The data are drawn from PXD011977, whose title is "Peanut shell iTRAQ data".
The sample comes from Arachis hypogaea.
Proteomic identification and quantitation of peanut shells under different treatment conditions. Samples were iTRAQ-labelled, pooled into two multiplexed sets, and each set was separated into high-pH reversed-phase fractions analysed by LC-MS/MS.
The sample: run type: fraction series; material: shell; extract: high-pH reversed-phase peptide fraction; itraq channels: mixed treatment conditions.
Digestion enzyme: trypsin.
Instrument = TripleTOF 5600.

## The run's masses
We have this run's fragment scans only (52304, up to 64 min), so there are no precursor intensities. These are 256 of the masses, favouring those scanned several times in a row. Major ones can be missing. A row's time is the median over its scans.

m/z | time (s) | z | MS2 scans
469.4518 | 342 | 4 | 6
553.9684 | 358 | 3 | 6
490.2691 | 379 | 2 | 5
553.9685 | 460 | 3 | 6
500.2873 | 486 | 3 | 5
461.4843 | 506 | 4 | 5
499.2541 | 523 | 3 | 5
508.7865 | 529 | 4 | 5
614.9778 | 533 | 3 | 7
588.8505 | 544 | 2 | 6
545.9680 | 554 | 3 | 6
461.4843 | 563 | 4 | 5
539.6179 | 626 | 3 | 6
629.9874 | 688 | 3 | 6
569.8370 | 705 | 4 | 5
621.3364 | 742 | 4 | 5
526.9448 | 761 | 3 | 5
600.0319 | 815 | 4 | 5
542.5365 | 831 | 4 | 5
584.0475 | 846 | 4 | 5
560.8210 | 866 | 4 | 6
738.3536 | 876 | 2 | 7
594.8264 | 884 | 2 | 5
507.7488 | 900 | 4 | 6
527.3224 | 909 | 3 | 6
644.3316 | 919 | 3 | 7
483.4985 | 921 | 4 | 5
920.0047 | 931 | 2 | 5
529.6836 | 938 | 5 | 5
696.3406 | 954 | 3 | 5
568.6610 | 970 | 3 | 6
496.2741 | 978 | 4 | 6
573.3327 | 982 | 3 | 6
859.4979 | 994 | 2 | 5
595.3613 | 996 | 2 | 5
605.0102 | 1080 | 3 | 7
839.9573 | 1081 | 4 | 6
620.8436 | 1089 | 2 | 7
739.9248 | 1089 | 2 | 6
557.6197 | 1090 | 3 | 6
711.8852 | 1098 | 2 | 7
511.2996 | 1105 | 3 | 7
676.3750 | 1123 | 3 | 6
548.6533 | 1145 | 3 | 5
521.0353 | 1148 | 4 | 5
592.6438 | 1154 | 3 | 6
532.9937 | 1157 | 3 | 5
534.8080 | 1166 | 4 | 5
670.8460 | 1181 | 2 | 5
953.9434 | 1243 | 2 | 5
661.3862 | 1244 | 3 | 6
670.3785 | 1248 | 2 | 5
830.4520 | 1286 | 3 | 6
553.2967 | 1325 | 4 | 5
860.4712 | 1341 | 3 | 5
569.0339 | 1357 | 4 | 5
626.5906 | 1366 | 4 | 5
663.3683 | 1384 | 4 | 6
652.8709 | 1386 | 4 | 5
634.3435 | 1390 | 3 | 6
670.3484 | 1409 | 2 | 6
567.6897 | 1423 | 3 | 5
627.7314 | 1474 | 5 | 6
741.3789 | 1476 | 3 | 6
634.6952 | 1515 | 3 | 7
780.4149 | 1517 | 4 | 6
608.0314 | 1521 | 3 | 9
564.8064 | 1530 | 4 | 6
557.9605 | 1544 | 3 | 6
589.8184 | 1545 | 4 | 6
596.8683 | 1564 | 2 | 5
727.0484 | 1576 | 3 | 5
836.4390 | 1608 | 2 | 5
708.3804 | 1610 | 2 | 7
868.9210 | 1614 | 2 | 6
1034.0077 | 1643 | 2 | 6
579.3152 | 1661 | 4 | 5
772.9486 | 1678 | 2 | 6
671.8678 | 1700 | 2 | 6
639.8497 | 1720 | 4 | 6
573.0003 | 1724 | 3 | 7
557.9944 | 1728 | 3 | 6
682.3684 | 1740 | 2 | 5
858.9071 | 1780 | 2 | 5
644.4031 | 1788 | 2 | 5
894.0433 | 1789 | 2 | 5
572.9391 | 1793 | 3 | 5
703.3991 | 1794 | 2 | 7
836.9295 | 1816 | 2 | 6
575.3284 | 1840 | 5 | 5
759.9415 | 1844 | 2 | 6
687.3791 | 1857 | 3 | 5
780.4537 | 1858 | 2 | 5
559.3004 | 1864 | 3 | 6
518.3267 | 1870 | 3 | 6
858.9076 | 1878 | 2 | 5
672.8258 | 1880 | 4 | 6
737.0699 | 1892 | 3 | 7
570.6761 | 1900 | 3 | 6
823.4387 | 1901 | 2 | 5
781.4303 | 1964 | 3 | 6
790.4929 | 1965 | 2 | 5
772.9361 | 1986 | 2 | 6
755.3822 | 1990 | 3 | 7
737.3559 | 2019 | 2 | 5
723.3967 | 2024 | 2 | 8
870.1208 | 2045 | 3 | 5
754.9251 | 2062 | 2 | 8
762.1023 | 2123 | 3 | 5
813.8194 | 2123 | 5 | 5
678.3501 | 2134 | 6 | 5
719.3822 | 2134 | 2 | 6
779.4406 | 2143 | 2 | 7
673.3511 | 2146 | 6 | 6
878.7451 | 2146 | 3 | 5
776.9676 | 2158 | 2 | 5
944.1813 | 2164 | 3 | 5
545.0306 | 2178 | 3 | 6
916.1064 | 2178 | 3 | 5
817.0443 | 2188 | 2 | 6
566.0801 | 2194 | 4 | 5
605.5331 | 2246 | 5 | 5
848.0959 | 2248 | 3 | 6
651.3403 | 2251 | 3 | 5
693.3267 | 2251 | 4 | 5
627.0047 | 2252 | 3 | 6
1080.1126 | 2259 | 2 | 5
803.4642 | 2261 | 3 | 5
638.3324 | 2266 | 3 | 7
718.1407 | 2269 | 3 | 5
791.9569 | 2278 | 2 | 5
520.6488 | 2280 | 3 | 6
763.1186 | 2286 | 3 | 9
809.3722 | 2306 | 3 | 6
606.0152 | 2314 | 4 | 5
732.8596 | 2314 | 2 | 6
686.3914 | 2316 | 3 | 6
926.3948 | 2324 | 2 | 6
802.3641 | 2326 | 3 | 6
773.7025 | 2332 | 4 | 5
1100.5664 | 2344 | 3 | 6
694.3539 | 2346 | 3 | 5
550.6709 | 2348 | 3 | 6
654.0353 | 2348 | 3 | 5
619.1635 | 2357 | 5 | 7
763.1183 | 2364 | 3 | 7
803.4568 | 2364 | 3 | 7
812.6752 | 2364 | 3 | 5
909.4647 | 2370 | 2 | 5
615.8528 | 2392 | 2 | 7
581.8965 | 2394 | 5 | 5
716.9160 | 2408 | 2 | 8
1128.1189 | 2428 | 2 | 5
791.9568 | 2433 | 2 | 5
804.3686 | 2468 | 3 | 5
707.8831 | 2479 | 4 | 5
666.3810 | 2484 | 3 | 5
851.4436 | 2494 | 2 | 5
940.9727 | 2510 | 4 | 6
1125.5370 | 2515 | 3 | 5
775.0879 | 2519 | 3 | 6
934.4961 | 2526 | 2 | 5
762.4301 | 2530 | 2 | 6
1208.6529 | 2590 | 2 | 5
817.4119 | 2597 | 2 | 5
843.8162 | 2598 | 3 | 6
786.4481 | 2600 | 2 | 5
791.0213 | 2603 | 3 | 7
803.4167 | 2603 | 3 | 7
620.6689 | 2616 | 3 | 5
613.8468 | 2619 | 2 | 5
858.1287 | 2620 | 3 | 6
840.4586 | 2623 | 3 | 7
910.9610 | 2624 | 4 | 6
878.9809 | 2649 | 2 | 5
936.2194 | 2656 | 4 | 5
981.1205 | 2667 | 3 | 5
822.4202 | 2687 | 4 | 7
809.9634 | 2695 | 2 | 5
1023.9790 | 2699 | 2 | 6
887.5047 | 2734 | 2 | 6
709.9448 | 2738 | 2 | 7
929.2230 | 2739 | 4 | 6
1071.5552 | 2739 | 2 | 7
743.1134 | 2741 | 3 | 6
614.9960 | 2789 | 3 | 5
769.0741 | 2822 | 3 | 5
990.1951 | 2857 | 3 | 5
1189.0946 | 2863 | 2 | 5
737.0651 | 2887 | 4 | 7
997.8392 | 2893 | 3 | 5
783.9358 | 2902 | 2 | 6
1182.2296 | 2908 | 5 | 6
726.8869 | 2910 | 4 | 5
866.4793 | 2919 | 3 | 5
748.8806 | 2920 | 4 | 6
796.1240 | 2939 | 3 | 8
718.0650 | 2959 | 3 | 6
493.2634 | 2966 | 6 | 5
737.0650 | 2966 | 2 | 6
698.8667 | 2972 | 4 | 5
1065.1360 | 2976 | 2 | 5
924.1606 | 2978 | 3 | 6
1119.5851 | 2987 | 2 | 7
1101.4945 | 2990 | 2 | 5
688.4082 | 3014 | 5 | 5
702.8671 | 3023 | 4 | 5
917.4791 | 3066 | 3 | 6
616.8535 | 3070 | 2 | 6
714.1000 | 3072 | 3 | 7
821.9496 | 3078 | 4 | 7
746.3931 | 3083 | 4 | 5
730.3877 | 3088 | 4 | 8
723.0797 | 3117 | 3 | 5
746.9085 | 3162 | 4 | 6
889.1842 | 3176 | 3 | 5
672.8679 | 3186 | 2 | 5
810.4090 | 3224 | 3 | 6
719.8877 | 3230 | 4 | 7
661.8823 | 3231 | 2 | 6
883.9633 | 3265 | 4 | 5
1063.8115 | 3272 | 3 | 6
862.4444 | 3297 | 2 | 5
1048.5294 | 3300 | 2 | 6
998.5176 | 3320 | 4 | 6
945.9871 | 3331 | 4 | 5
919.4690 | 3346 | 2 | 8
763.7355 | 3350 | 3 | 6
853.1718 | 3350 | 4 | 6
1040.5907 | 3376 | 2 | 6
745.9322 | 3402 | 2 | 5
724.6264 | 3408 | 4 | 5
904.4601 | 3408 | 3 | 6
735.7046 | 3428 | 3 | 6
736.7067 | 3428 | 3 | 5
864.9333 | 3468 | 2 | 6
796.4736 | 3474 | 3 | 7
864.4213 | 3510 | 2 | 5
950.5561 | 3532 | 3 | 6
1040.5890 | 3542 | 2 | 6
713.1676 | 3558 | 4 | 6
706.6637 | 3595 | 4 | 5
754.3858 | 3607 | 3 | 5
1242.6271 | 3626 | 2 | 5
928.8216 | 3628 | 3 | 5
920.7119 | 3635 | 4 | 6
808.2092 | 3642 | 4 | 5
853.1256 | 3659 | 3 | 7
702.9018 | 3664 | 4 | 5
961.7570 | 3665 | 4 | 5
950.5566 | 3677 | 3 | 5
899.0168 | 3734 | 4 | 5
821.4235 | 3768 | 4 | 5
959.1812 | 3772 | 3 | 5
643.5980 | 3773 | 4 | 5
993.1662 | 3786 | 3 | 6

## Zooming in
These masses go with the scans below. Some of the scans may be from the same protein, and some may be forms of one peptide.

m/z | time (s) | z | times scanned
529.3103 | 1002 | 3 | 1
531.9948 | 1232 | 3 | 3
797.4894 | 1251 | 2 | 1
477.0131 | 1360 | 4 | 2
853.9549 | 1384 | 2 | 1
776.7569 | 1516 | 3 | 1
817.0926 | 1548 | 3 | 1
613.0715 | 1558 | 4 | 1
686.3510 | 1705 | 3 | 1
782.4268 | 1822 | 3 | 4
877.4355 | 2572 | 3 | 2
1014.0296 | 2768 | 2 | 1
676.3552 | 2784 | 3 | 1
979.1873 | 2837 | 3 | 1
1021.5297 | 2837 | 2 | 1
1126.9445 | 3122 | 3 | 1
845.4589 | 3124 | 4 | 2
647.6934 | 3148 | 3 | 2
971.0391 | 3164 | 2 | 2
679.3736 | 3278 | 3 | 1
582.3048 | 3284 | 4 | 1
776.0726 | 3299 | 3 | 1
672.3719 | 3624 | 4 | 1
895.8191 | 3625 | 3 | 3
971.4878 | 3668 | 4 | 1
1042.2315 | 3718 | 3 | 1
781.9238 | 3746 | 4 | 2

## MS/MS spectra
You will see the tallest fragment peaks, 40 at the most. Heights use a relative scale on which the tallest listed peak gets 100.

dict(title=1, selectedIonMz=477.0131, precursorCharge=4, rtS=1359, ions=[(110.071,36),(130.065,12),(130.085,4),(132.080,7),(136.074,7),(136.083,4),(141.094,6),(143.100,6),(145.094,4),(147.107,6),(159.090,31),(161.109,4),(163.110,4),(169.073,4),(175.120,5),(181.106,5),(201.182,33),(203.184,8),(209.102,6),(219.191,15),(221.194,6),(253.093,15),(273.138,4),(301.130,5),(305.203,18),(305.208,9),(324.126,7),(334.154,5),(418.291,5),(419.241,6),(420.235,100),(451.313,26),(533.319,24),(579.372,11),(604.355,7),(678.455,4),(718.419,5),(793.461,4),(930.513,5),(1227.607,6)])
Sequence: (itraq8)-DIANWAHDVGAK(itraq8)
Confidence: 99%
Marked peaks: 110.071 imm H, 159.090 imm W, 181.106 int AH-CO, 209.102 int AH, 253.093 int HD, 305.208 cleaved tag, 324.126 int AHD, 420.235 b1, 451.313 y1, 533.319 b2, 579.372 y3, 604.355 b3, 793.461 y5, 930.513 y6, 1227.607 b8

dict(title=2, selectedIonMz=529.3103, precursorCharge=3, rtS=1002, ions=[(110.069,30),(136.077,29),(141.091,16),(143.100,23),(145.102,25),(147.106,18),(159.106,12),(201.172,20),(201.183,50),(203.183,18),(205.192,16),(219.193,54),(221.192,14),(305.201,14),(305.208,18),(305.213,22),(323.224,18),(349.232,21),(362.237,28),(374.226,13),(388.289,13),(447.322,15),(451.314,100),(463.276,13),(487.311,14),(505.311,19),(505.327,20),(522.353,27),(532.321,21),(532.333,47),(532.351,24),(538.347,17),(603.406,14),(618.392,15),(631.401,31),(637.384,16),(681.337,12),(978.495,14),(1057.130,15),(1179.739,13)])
Sequence: (itraq8)-GIGVFGNDAK(itraq8)
Confidence: 99%
Marked peaks: 362.237 b1, 447.322 a2, 451.314 y1, 505.327 y2-NH3, 522.353 y2, 532.333 b3, 603.406 a4, 631.401 b4, 637.384 y3

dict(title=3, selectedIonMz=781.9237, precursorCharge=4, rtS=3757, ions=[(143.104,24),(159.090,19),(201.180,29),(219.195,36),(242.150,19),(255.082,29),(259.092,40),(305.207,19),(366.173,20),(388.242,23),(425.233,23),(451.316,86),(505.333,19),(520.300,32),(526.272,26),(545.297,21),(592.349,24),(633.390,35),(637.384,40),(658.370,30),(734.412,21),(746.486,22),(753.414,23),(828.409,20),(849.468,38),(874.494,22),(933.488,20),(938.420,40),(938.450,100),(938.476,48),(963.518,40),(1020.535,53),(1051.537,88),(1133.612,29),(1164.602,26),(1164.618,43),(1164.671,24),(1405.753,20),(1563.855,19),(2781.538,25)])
Sequence: (itraq8)-TVSC(cam)ADILALGAEISSVLGGGPDWK(itraq8)
Confidence: 90%
Marked peaks: 159.090 imm W, 242.150 int ALG, 425.233 y4++, 451.316 y1, 505.333 b2, 592.349 b3, 637.384 y2, 734.412 y3-H2O, 849.468 y4, 938.450 b6, 963.518 y6, 1020.535 y7, 1051.537 b7, 1133.612 y8, 1164.618 b8, 1405.753 b11

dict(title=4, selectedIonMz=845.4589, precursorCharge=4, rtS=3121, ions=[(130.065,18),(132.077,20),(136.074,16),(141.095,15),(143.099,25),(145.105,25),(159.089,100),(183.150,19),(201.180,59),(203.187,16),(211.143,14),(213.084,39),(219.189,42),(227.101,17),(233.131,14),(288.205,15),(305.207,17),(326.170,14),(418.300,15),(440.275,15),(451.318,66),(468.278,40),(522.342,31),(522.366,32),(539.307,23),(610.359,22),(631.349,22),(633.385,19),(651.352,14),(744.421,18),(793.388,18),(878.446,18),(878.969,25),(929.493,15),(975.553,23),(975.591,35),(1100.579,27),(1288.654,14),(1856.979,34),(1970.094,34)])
Sequence: (itraq8)-YYLLTNRPEVSDTLFTWPDLQAK(itraq8)
Confidence: 90%
Marked peaks: 136.074 imm Y, 159.089 imm W, 326.170 int PEV, 440.275 a1, 451.318 y1, 468.278 b1, 631.349 b2, 633.385 y3-NH3, 744.421 b3, 975.591 y6, 1100.579 b16-H2O++, 1856.979 b13

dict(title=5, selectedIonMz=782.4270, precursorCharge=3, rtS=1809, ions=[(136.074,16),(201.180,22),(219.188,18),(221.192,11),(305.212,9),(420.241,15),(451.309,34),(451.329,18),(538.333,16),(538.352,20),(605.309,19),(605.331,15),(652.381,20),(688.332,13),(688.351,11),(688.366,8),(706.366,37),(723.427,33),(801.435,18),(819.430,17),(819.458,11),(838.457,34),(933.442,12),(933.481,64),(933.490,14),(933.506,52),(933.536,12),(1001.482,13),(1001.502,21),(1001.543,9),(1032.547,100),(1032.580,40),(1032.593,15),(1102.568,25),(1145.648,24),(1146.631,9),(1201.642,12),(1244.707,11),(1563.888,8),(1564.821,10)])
Sequence: (itraq8)-NGQTLNVLVTYDANSK(itraq8)
Confidence: 90%
Marked peaks: 136.074 imm Y, 305.212 cleaved tag, 538.352 y2, 652.381 y3, 688.351 b4-NH3, 723.427 y4, 801.435 b5-NH3, 838.457 y5, 1001.502 y6, 1102.568 y7, 1201.642 y8

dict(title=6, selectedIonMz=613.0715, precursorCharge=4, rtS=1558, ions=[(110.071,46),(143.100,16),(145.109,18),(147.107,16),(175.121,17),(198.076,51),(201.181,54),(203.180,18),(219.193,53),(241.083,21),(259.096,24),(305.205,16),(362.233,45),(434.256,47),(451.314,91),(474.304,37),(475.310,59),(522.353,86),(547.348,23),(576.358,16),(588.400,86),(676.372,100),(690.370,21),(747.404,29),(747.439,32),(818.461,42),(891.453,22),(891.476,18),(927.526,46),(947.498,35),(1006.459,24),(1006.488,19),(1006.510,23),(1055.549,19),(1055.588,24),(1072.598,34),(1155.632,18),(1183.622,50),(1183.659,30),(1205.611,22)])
Sequence: (itraq8)-GLLHSDQELFNGGSTDSLVR
Confidence: 85%
Alternatives: (itraq8)-GLLHSDQQLFNGGSTDSIVR with an M+1 precursor - 5%
The fragments do not clearly separate these candidates.
Marked peaks for the leading candidate: 110.071 imm H, 175.121 y1, 362.233 b1, 474.304 y4, 475.310 b2, 588.400 b3, 690.370 y6, 891.453 y9, 927.526 b6, 1055.588 b7

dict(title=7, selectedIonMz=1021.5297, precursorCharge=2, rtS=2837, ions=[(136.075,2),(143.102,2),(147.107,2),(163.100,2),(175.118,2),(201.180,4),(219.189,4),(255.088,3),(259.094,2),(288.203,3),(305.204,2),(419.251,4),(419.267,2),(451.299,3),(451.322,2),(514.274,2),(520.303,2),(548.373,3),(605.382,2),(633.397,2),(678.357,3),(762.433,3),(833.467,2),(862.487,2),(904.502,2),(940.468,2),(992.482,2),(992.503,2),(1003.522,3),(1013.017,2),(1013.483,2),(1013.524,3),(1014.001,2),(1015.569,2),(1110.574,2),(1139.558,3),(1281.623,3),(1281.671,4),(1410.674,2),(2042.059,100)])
Sequence: (itraq8)-GTNTFDVAVSWLQSGR
Confidence: 90%
Marked peaks: 175.118 y1, 940.468 b6, 1003.522 y9, 1013.017 precursor-NH3++, 1013.524 precursor-NH3++ iso1, 1110.574 b8, 2042.059 precursor
Probably co-isolated: (itraq8)-NTLEAAFNAEFNEIR, charge 2, m/z 1022.03; its peaks: 288.203 y2, 520.303 b2, 678.357 y5, 762.433 b4, 833.467 b5, 904.502 b6, 992.482 y8, 1281.623 y11, 1410.674 y12

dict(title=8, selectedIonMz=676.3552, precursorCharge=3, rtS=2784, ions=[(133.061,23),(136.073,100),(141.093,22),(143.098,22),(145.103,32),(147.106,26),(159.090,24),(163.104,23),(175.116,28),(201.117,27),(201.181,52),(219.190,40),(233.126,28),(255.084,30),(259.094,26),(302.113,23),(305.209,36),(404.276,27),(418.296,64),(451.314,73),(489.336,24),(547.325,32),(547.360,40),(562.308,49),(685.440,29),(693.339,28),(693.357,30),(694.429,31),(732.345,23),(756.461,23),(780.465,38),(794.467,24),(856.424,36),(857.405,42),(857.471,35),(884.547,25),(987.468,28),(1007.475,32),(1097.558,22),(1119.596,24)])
Sequence: (itraq8)-GEAMYMVFDDLK(itraq8)
Confidence: 99%
Marked peaks: 136.073 imm Y, 451.314 y1, 562.308 b3, 693.357 b4, 794.467 y4, 856.424 b5, 987.468 b6

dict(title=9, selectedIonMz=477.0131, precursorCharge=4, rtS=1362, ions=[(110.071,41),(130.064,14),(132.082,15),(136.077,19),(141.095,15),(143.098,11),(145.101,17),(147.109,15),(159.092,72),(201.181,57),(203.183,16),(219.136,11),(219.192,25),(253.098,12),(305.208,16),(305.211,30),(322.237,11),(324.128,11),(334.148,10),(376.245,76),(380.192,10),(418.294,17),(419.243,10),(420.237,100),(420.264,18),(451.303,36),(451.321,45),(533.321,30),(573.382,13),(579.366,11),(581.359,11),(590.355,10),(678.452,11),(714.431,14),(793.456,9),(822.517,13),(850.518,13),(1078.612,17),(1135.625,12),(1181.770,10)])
Same precursor as scan 1 and at about the same time. Shared peaks include scan 1's b1, b2, y1, y3 and y5.
Sequence: (itraq8)-DIANWAHDVGAK(itraq8)
Confidence: 99%
Marked peaks: 110.071 imm H, 159.092 imm W, 305.211 cleaved tag, 324.128 int AHD, 420.237 b1, 451.321 y1, 533.321 b2, 579.366 y3, 678.452 y4, 793.456 y5

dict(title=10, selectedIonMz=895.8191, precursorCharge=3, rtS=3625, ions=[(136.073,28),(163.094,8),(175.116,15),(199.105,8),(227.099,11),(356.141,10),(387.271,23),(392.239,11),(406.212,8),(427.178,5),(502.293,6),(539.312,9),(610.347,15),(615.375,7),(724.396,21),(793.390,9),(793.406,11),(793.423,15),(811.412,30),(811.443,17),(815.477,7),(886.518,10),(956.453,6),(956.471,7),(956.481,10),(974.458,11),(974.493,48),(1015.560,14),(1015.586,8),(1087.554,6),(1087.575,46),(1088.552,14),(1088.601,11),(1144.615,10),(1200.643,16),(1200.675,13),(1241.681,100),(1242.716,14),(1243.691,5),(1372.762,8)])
Sequence: (itraq8)-SFANSYLLLMPEEASLLDLVR
Confidence: 99%
Marked peaks: 136.073 imm Y, 175.116 y1, 199.105 int PE-CO, 227.099 int PE, 356.141 int PEE, 387.271 y3, 392.239 b1, 427.178 int PEEA, 502.293 y4, 539.312 b2, 610.347 b3, 615.375 y5, 724.396 b4, 793.423 b5-H2O, 811.412 b5, 886.518 y8, 956.481 b6-H2O, 974.493 b6, 1015.586 y9, 1087.575 b7, 1144.615 y10, 1200.643 b8, 1241.681 y11

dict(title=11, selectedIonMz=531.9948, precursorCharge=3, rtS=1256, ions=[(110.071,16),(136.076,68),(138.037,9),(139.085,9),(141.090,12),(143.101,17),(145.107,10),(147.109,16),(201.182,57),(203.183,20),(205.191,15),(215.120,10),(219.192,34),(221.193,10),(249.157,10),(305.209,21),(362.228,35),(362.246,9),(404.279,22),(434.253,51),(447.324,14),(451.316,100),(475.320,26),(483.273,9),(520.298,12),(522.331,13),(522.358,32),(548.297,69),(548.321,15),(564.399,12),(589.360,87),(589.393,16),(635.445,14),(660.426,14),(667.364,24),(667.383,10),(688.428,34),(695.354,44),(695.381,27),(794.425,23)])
Sequence: (itraq8)-GLNVVN(deam)QIK(itraq8)
Confidence: 75%
Alternatives: (itraq8)-GLNVVNQ(deam)IK(itraq8) - 15%
Too few site-determining ions to place the modification firmly.
Marked peaks for the leading candidate: 305.209 cleaved tag, 447.324 a2, 451.316 y1, 475.320 b2, 564.399 y2, 589.360 b3, 688.428 b4

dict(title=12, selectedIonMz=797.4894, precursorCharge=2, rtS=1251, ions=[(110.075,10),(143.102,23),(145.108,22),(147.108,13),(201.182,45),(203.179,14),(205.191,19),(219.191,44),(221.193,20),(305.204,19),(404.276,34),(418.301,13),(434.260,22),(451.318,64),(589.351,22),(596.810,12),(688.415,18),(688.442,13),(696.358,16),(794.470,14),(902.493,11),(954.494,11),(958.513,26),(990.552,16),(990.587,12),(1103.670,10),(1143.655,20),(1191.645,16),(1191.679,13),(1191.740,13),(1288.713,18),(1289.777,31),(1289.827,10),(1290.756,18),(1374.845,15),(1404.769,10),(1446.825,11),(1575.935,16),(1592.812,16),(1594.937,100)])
Sequence: none found

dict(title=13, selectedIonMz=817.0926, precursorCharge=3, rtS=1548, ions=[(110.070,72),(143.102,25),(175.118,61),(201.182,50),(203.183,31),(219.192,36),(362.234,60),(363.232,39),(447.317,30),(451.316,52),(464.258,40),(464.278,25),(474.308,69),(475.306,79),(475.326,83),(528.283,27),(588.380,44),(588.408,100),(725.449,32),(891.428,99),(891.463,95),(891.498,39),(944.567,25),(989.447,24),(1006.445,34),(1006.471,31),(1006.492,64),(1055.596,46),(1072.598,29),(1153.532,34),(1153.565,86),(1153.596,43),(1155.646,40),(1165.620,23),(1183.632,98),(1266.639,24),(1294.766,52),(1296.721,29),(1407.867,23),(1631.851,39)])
Sequence: (itraq8)-GLLHSDQQLFNGGSTDSIVR with an M+1 precursor
Confidence: 70%
Alternatives: (itraq8)-GLLHSDQELFNGGSTDSLVR - 20%
The fragments do not clearly separate these candidates.
Marked peaks for the leading candidate: 110.070 imm H, 175.118 y1, 362.234 b1, 363.232 b4++, 447.317 a2, 464.258 b6++, 474.308 y4, 475.326 b2, 528.283 b7++, 588.408 b3, 725.449 b4, 891.463 y9, 1055.596 b7, 1155.646 a8, 1165.620 b8-H2O, 1183.632 b8, 1296.721 b9

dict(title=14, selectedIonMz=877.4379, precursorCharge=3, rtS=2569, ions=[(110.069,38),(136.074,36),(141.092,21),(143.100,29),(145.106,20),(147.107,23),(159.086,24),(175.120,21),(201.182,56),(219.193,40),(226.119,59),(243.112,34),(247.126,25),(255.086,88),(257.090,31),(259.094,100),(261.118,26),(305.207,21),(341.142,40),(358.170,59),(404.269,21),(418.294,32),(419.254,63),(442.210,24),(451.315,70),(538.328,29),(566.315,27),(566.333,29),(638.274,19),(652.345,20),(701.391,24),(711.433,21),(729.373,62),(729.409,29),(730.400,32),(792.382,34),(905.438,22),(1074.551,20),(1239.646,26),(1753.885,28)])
Sequence: (itraq8)-NFYPGDQLPLWHEELEPQN
Confidence: 55%
Alternatives: other - 45%
Marked peaks: 110.069 imm H, 136.074 imm Y, 261.118 y2, 341.142 y3-NH3, 358.170 y3, 419.254 b1, 538.328 a2, 566.315 b2, 701.391 a3, 729.373 b3, 1239.646 b8

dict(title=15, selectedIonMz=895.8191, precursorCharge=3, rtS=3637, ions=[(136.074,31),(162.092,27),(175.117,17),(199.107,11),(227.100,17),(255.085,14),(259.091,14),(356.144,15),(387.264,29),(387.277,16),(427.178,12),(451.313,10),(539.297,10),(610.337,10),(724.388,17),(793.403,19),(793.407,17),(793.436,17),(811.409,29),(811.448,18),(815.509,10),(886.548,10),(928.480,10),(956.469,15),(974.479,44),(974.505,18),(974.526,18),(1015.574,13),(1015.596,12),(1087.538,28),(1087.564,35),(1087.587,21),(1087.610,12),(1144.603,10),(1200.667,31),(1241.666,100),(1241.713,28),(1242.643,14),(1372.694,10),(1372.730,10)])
The same precursor as scan 10 and at about the same time. Shared peaks include scan 10's b6, b7, b8, y1, y3, y9, y10 and y11.
Sequence: (itraq8)-SFANSYLLLMPEEASLLDLVR
Confidence: 99%
Marked peaks: 136.074 imm Y, 175.117 y1, 199.107 int PE-CO, 227.100 int PE, 259.091 int EE, 356.144 int PEE, 387.277 y3, 427.178 int PEEA, 610.337 b3, 724.388 b4, 793.407 b5-H2O, 811.409 b5, 815.509 y7, 886.548 y8, 956.469 b6-H2O, 974.479 b6, 1015.574 y9, 1087.564 b7, 1144.603 y10, 1200.667 b8, 1241.666 y11, 1372.730 y12

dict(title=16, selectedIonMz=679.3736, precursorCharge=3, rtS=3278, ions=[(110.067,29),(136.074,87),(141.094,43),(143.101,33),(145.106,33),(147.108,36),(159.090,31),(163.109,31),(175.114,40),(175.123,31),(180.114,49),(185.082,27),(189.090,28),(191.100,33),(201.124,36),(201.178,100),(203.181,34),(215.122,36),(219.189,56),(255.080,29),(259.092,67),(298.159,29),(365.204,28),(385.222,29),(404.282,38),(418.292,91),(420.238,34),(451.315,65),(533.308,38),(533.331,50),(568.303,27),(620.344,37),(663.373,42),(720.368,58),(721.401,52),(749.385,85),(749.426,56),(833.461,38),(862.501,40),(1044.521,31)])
Sequence: (itraq8)-LN(deam)SELLNNLGNFINR
Confidence: 80%
Alternatives: other - 20%
Marked peaks: 175.114 y1, 385.222 y3-NH3, 418.292 b1, 533.331 b2, 620.344 b3, 720.368 y6, 749.385 b4, 833.461 y7, 1044.521 y9-NH3

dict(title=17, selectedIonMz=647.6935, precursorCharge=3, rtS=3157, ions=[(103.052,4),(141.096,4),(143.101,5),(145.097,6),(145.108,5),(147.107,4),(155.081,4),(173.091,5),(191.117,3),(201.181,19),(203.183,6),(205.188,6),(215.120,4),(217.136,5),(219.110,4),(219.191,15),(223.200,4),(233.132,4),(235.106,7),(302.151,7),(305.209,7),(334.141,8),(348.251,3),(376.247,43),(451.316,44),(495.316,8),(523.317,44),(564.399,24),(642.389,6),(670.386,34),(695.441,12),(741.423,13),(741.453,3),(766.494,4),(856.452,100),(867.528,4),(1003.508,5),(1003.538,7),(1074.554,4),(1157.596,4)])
Sequence: (itraq8)-AFFADFATAMIK(itraq8)
Confidence: 99%
Marked peaks: 145.097 int AT-CO, 155.081 int AT-H2O, 173.091 int AT, 191.117 int FA-CO, 219.110 int FA, 305.209 cleaved tag, 334.141 int FAD, 348.251 a1, 376.247 b1, 451.316 y1, 495.316 a2, 523.317 b2, 564.399 y2, 642.389 a3, 670.386 b3, 695.441 y3, 741.423 b4, 856.452 b5, 867.528 y5, 1003.508 b6, 1074.554 b7, 1157.596 b8-H2O

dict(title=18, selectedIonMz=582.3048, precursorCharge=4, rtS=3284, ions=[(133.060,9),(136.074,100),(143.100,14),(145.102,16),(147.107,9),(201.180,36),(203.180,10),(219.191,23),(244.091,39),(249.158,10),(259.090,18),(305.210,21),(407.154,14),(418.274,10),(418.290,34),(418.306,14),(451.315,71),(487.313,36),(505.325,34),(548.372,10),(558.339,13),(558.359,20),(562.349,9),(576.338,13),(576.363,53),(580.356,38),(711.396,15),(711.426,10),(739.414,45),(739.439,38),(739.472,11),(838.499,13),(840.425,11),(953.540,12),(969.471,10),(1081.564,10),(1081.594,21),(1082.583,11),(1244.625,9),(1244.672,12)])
Sequence: (itraq8)-ISAYVDQYIEEMEK(itraq8)
Confidence: 99%
Marked peaks: 136.074 imm Y, 244.091 int DQ, 259.090 int EE, 305.210 cleaved tag, 407.154 int DQY, 418.290 b1, 451.315 y1, 487.313 b2-H2O, 505.325 b2, 548.372 a3, 558.359 b3-H2O, 562.349 y2-H2O, 576.363 b3, 580.356 y2, 711.396 y3, 711.426 a4, 739.439 b4, 838.499 b5, 840.425 y4, 953.540 b6, 969.471 y5, 1081.594 b7, 1082.583 y6, 1244.625 b8

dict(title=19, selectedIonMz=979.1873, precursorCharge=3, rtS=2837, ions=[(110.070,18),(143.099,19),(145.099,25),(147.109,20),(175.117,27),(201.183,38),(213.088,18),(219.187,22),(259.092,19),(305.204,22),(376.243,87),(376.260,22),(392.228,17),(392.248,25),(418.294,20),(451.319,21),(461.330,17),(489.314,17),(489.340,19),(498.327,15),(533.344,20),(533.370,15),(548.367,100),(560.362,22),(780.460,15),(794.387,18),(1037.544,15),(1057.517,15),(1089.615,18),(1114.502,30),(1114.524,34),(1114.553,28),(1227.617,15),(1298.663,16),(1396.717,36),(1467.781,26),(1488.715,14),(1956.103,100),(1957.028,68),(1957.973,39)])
Sequence: (itraq8)-SPN(-nh3)DIGADGIAFFIAAPDSQIPK(itraq8)
Confidence: 35%
Alternatives: other - 65%
Marked peaks: 392.248 b1, 451.319 y1, 548.367 y2, 1057.517 b8, 1114.524 b9, 1227.617 b10, 1298.663 b11

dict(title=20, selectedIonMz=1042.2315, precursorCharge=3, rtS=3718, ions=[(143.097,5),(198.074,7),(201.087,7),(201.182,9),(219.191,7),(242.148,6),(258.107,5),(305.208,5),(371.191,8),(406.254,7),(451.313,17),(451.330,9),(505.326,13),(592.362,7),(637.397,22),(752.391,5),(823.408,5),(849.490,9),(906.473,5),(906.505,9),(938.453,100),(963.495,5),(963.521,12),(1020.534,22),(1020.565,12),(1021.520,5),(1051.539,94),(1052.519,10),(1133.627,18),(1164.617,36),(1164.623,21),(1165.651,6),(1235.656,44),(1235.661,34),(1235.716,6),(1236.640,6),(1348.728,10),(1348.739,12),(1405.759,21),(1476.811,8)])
Same neutral mass as scan 3, at another charge. Recurring here: scan 3's b7, b8, b11, y1, y2, y6, y7 and y8.
Sequence: (itraq8)-TVSC(cam)ADILALGAEISSVLGGGPDWK(itraq8)
Confidence: 99%
Marked peaks: 201.087 int AE, 242.148 int ALG, 258.107 int GAE, 371.191 int LGAE, 406.254 b1, 451.313 y1, 505.326 b2, 592.362 b3, 637.397 y2, 752.391 b4, 849.490 y4, 906.505 y5, 938.453 b6, 963.521 y6, 1020.534 y7, 1051.539 b7, 1133.627 y8, 1164.623 b8, 1235.661 b9, 1348.739 b10, 1405.759 b11, 1476.811 b12

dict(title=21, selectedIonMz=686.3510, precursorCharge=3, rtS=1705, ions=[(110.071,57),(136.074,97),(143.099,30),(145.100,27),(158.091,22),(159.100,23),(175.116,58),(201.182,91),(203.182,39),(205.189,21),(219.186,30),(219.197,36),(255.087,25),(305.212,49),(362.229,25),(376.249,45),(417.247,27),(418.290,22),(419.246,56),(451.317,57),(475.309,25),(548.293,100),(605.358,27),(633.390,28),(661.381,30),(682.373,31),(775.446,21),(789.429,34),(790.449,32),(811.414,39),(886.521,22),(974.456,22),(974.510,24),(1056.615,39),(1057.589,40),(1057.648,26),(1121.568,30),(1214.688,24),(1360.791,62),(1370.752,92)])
Sequence: (itraq8)-NELQFFYEEQLHR
Confidence: 99%
Marked peaks: 110.071 imm H, 136.074 imm Y, 158.091 y1-NH3, 175.116 y1, 305.212 cleaved tag, 419.246 b1, 548.293 b2, 633.390 a3, 661.381 b3, 682.373 y5, 789.429 b4, 811.414 y6, 974.456 y7

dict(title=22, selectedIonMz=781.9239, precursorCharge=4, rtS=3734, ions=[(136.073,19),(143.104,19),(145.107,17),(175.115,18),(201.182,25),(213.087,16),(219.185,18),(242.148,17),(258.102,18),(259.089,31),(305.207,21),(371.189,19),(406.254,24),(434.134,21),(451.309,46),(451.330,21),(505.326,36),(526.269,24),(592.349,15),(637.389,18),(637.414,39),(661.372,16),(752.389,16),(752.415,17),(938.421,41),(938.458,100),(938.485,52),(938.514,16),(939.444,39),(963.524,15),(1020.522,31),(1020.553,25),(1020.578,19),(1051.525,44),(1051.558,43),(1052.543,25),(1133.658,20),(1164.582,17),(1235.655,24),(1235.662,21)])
The same precursor as scan 3 and at about the same time. The peaks in common include that scan's b2, b3, b6, b7, y1, y2, y6 and y7.
Sequence: (itraq8)-TVSC(cam)ADILALGAEISSVLGGGPDWK(itraq8)
Confidence: 90%
Marked peaks: 242.148 int ALG, 371.189 int LGAE, 406.254 b1, 434.134 int SC(cam)AD, 451.309 y1, 505.326 b2, 592.349 b3, 637.389 y2, 752.389 b4, 752.415 y3, 938.458 b6, 963.524 y6, 1020.553 y7, 1051.525 b7, 1235.662 b9

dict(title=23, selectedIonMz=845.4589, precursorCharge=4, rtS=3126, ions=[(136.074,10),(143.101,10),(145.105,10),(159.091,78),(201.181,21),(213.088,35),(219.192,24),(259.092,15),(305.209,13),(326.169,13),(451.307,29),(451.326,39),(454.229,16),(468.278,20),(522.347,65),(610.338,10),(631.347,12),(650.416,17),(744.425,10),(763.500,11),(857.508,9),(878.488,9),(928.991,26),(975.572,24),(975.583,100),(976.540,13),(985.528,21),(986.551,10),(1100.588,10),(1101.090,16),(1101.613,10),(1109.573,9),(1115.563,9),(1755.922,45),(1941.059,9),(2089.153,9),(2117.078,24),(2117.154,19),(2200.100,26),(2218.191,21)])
Same precursor as scan 4 and at about the same time. The peaks in common include scan 4's b1, b2, b3, y1 and y6.
Sequence: (itraq8)-YYLLTNRPEVSDTLFTWPDLQAK(itraq8)
Confidence: 99%
Marked peaks: 136.074 imm Y, 159.091 imm W, 213.088 int PD, 326.169 int PEV, 451.326 y1, 454.229 int PDLQ, 468.278 b1, 522.347 y2, 631.347 b2, 650.416 y3, 744.425 b3, 763.500 y4, 857.508 b4, 928.991 b13++, 975.583 y6, 976.540 b14-H2O++, 985.528 b14++, 1100.588 b16-H2O++, 1101.090 b16-NH3++, 1109.573 b16++, 1755.922 b12, 2117.154 b15, 2218.191 b16

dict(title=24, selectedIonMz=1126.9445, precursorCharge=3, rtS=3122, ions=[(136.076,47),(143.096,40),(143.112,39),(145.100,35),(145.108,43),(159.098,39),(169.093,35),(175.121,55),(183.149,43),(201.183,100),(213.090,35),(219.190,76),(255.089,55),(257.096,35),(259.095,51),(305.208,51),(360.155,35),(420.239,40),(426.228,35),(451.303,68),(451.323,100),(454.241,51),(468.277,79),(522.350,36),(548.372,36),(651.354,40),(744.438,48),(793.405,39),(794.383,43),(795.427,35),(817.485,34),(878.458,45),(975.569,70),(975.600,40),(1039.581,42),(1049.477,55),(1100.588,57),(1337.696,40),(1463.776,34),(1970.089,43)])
Same neutral mass as scan 4, at another charge and at about the same time. The peaks in common include scan 4's b1, y1 and y6.
Sequence: (itraq8)-YYLLTNRPEVSDTLFTWPDLQAK(itraq8)
Confidence: 75%
Alternatives: other - 25%
Marked peaks: 136.076 imm Y, 451.323 y1, 468.277 b1, 522.350 y2, 878.458 b12++, 975.569 y6, 1100.588 b16-H2O++, 1970.089 b14

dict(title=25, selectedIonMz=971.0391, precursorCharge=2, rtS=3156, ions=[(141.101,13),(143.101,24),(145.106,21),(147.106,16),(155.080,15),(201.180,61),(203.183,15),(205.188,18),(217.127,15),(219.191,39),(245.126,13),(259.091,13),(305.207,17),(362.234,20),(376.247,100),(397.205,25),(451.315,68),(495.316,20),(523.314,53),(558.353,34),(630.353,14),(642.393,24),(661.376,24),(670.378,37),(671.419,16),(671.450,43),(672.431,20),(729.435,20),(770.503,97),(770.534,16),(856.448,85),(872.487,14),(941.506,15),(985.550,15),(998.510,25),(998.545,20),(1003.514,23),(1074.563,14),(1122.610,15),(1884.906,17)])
The same neutral mass as scan 17, in a different charge state and at about the same time. Recurring here: that scan's b1, b2, b3, b5, b6 and y1.
Sequence: (itraq8)-AFFADFATAMIK(itraq8)
Confidence: 99%
Marked peaks: 376.247 b1, 451.315 y1, 495.316 a2, 523.314 b2, 642.393 a3, 670.378 b3, 856.448 b5, 1003.514 b6

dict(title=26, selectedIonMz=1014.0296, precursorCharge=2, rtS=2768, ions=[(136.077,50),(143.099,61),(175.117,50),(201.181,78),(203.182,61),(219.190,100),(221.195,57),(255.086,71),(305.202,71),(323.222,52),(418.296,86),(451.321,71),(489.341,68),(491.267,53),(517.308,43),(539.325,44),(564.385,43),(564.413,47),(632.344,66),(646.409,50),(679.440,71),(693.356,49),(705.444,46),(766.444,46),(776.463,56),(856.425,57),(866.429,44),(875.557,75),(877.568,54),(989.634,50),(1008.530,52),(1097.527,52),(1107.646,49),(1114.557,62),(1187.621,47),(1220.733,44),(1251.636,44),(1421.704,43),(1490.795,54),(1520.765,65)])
Same neutral mass as scan 8, in a different charge state and at about the same time. The peaks in common include that scan's b4, b5 and y1.
Sequence: (itraq8)-GEAMYMVFDDLK(itraq8)
Confidence: 99%
Marked peaks: 136.077 imm Y, 451.321 y1, 491.267 b2, 564.413 y2, 679.440 y3, 693.356 b4, 776.463 y4-H2O, 856.425 b5

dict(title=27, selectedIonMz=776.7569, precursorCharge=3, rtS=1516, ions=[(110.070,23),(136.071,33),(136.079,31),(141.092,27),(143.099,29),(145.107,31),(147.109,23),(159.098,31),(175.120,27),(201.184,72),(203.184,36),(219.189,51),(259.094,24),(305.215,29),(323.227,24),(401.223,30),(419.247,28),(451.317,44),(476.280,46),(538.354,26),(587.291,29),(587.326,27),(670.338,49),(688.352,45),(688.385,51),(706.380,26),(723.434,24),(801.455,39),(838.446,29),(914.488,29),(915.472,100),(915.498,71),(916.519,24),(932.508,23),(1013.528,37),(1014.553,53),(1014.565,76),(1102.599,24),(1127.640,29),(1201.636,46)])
Compared with scan 5, this peptide measures about 17.01 Da lighter. Shared peaks include that scan's y2, y4, y5 and y8.
Sequence: (itraq8)-NGQ(-nh3)TLNVLVTYDANSK(itraq8)
Confidence: 65%
Alternatives: (itraq8)-N(-nh3)GQTLNVLVTYDANSK(itraq8) - 10%; other - 25%
Too few site-determining ions to place the modification firmly.
Marked peaks for the leading candidate: 305.215 cleaved tag, 451.317 y1, 476.280 b2, 538.354 y2, 670.338 b4-H2O, 688.352 b4, 723.434 y4, 801.455 b5, 838.446 y5, 915.472 b6, 1014.553 b7, 1127.640 b8, 1201.636 y8

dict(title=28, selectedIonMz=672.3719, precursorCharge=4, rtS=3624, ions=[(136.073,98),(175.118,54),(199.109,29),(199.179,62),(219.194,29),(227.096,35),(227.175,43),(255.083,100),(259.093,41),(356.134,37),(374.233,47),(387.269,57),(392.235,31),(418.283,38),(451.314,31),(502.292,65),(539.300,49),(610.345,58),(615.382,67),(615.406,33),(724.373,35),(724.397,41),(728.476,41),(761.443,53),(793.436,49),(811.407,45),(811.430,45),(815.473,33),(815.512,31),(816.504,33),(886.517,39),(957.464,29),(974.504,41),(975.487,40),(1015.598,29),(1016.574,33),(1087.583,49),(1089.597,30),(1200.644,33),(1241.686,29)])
Sequence: (itraq8)-SFANSYLLLMPEEASLLDLVR with an M+1 precursor
Confidence: 99%
Marked peaks: 136.073 imm Y, 175.118 y1, 227.175 int LL, 259.093 int EE, 387.269 y3, 502.292 y4, 610.345 b3, 615.382 y5, 724.397 b4, 728.476 y6, 811.430 b5, 815.512 y7, 957.464 b6-NH3, 974.504 b6, 1015.598 y9, 1087.583 b7, 1200.644 b8, 1241.686 y11

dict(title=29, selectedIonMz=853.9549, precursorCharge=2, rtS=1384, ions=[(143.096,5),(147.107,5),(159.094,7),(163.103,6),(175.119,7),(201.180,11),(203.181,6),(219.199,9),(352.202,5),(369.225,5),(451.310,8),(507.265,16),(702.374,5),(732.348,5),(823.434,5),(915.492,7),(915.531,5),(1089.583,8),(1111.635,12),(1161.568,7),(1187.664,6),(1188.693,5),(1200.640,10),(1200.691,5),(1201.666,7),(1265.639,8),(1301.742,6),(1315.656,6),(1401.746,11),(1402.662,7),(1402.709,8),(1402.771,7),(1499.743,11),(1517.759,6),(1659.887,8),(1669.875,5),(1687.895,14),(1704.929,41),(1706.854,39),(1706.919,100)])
Sequence: (itraq8)-SN(deam)GIDVAQFTPPR
Confidence: 65%
Alternatives: other - 35%
Marked peaks: 175.119 y1, 352.202 y3-NH3, 369.225 y3, 507.265 b2, 915.492 y8, 1200.640 y11, 1315.656 y12

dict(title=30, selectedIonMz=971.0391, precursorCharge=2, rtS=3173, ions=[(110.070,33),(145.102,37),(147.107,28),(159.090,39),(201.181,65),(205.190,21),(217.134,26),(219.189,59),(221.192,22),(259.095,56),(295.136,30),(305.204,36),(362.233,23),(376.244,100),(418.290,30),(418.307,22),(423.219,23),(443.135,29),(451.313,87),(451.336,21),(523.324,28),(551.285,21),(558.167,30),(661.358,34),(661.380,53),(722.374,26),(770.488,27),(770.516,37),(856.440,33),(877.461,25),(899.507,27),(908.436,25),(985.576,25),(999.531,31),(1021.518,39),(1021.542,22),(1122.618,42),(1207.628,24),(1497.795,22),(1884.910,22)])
The same precursor as scan 25 and at about the same time. The peaks in common include scan 25's b1, b2, b5 and y1.
Sequence: (itraq8)-AFFADFATAMIK(itraq8)
Confidence: 65%
Alternatives: other - 35%
Marked peaks: 376.244 b1, 451.313 y1, 523.324 b2, 856.440 b5

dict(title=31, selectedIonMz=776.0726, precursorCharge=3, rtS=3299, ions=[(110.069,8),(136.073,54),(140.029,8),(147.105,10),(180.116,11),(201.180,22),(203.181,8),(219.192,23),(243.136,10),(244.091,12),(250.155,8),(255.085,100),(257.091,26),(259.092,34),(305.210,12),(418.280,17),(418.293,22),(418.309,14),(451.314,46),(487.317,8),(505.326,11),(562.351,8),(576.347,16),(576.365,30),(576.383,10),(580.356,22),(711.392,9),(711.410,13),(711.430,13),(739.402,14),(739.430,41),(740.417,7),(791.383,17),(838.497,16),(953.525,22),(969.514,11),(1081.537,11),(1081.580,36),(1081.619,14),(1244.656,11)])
Same neutral mass as scan 18, at another charge and at about the same time. Shared peaks include that scan's b3, b4, b5, b6, b7, y1, y2 and y3.
Sequence: (itraq8)-ISAYVDQYIEEMEK(itraq8)
Confidence: 99%
Marked peaks: 136.073 imm Y, 243.136 int IE, 244.091 int DQ, 259.092 int EE, 305.210 cleaved tag, 418.293 b1, 451.314 y1, 487.317 b2-H2O, 505.326 b2, 562.351 y2-H2O, 576.365 b3, 580.356 y2, 711.410 y3, 711.430 a4, 739.430 b4, 838.497 b5, 953.525 b6, 1081.580 b7, 1244.656 b8

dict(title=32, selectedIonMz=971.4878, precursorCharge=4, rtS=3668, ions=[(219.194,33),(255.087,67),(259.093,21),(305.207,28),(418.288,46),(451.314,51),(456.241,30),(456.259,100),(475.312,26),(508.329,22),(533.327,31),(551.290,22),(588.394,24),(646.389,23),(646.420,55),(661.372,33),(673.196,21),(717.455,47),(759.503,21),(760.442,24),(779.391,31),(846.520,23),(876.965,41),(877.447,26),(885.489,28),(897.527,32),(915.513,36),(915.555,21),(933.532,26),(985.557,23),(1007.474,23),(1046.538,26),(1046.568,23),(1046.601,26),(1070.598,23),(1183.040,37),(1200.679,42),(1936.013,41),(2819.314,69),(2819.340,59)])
Sequence: (itraq8)-IDLLSSMPPFLGGGEMISDVFLDHSTYAEPPSR
Confidence: 90%
Marked peaks: 456.259 y4, 533.327 b2, 646.420 b3, 759.503 b4, 846.520 b5, 915.555 b6-H2O, 1007.474 y9, 1046.601 b7-H2O, 1183.040 y22++, 2819.340 y26

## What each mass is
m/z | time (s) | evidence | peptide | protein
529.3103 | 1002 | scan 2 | (itraq8)-GIGVFGNDAK(itraq8) | methionine--tRNA ligase (A0A445E2D4)
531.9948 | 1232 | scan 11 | (itraq8)-GLNVVN(deam)QIK(itraq8) (site uncertain) | peroxidase (A0A444ZDP0)
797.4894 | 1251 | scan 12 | unassigned | -
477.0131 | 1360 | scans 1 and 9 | (itraq8)-DIANWAHDVGAK(itraq8) | cysteine desulfurase (A0A445EFU9)
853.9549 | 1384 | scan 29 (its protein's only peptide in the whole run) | (itraq8)-SN(deam)GIDVAQFTPPR (uncertain) | NADH:flavin oxidoreductase/NADH oxidase N-terminal domain-containing protein (A0A445D778), if the peptide is right (rests on one peptide)
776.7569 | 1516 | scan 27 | (itraq8)-NGQ(-nh3)TLNVLVTYDANSK(itraq8) (uncertain) | Mannose/glucose-binding lectin (B4UWC8), if the peptide is right
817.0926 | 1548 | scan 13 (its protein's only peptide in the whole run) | (itraq8)-GLLHSDQQLFNGGSTDSIVR with an M+1 precursor (uncertain) | Peroxidase (A0A445B5N9), if the peptide is right (rests on one peptide)
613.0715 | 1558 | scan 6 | (itraq8)-GLLHSDQELFNGGSTDSLVR | Peroxidase (A0A444YBL7)
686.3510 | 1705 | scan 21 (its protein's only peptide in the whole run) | (itraq8)-NELQFFYEEQLHR | EF-hand domain-containing protein (A0A445BJR7) (rests on one peptide)
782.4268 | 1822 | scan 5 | (itraq8)-NGQTLNVLVTYDANSK(itraq8) | Mannose/glucose-binding lectin (B4UWC8)
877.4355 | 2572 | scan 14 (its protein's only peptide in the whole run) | (itraq8)-NFYPGDQLPLWHEELEPQN (uncertain) | Proteasome subunit beta (A0A445B427), if the peptide is right (rests on one peptide)
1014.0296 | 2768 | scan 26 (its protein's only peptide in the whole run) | (itraq8)-GEAMYMVFDDLK(itraq8) | DUF674 family protein (A0A445AJT4) (rests on one peptide)
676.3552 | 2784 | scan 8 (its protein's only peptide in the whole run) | (itraq8)-GEAMYMVFDDLK(itraq8) | DUF674 family protein (A0A445AJT4) (rests on one peptide)
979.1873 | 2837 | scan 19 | (itraq8)-SPN(-nh3)DIGADGIAFFIAAPDSQIPK(itraq8) (only a guess) | Mannose/glucose-binding lectin (B4UWC8), if the peptide is right
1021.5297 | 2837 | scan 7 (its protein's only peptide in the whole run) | (itraq8)-GTNTFDVAVSWLQSGR | Nonsense-mediated mRNA decay factor SMG8 (A0A444Y7L5) (rests on one peptide)
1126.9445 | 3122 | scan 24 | (itraq8)-YYLLTNRPEVSDTLFTWPDLQAK(itraq8) (uncertain) | methionine--tRNA ligase (A0A445E2D4), if the peptide is right
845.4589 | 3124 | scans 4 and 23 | (itraq8)-YYLLTNRPEVSDTLFTWPDLQAK(itraq8) | methionine--tRNA ligase (A0A445E2D4)
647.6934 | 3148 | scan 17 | (itraq8)-AFFADFATAMIK(itraq8) | Peroxidase (A0A444YBL7)
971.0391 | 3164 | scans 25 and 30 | (itraq8)-AFFADFATAMIK(itraq8) | Peroxidase (A0A444YBL7)
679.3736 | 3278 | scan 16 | (itraq8)-LN(deam)SELLNNLGNFINR (uncertain) | methionine--tRNA ligase (A0A445E2D4), if the peptide is right
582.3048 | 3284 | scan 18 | (itraq8)-ISAYVDQYIEEMEK(itraq8) | methionine--tRNA ligase (A0A445E2D4)
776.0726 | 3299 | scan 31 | (itraq8)-ISAYVDQYIEEMEK(itraq8) | methionine--tRNA ligase (A0A445E2D4)
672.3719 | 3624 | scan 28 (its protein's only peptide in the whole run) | (itraq8)-SFANSYLLLMPEEASLLDLVR with an M+1 precursor | RRM domain-containing protein (A0A444ZAA2) (rests on one peptide)
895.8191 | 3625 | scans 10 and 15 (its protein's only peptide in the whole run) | (itraq8)-SFANSYLLLMPEEASLLDLVR | RRM domain-containing protein (A0A444ZAA2) (rests on one peptide)
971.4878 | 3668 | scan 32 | (itraq8)-IDLLSSMPPFLGGGEMISDVFLDHSTYAEPPSR | cysteine desulfurase (A0A445EFU9)
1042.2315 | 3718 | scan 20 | (itraq8)-TVSC(cam)ADILALGAEISSVLGGGPDWK(itraq8) | peroxidase (A0A444ZDP0)
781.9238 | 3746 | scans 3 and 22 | (itraq8)-TVSC(cam)ADILALGAEISSVLGGGPDWK(itraq8) | peroxidase (A0A444ZDP0)

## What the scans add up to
- Scans 1, 9 and 32: 2 peptides of cysteine desulfurase (Ahy_A02g009109, A0A445EFU9). These scans cover residues 305-316 and 360-392 of its 534 residues.
- Scans 2, 4, 18, 23 and 31: 3 peptides of methionine--tRNA ligase (Ahy_A03g016141, A0A445E2D4). These scans cover residues 412-421, 432-454 and 508-521 of its 2009 residues. Scans 16 and 24 may belong here too.
- Scans 3, 11, 20 and 22: 2 peptides of peroxidase (Ahy_B04g069830, A0A444ZDP0). These scans cover residues 104-112 and 122-146 of its 634 residues.
- Scans 6, 17 and 25: 2 peptides of Peroxidase (Ahy_B07g087267, A0A444YBL7). These scans cover residues 262-281 and 289-300 of its 322 residues. Scan 30 may belong here too.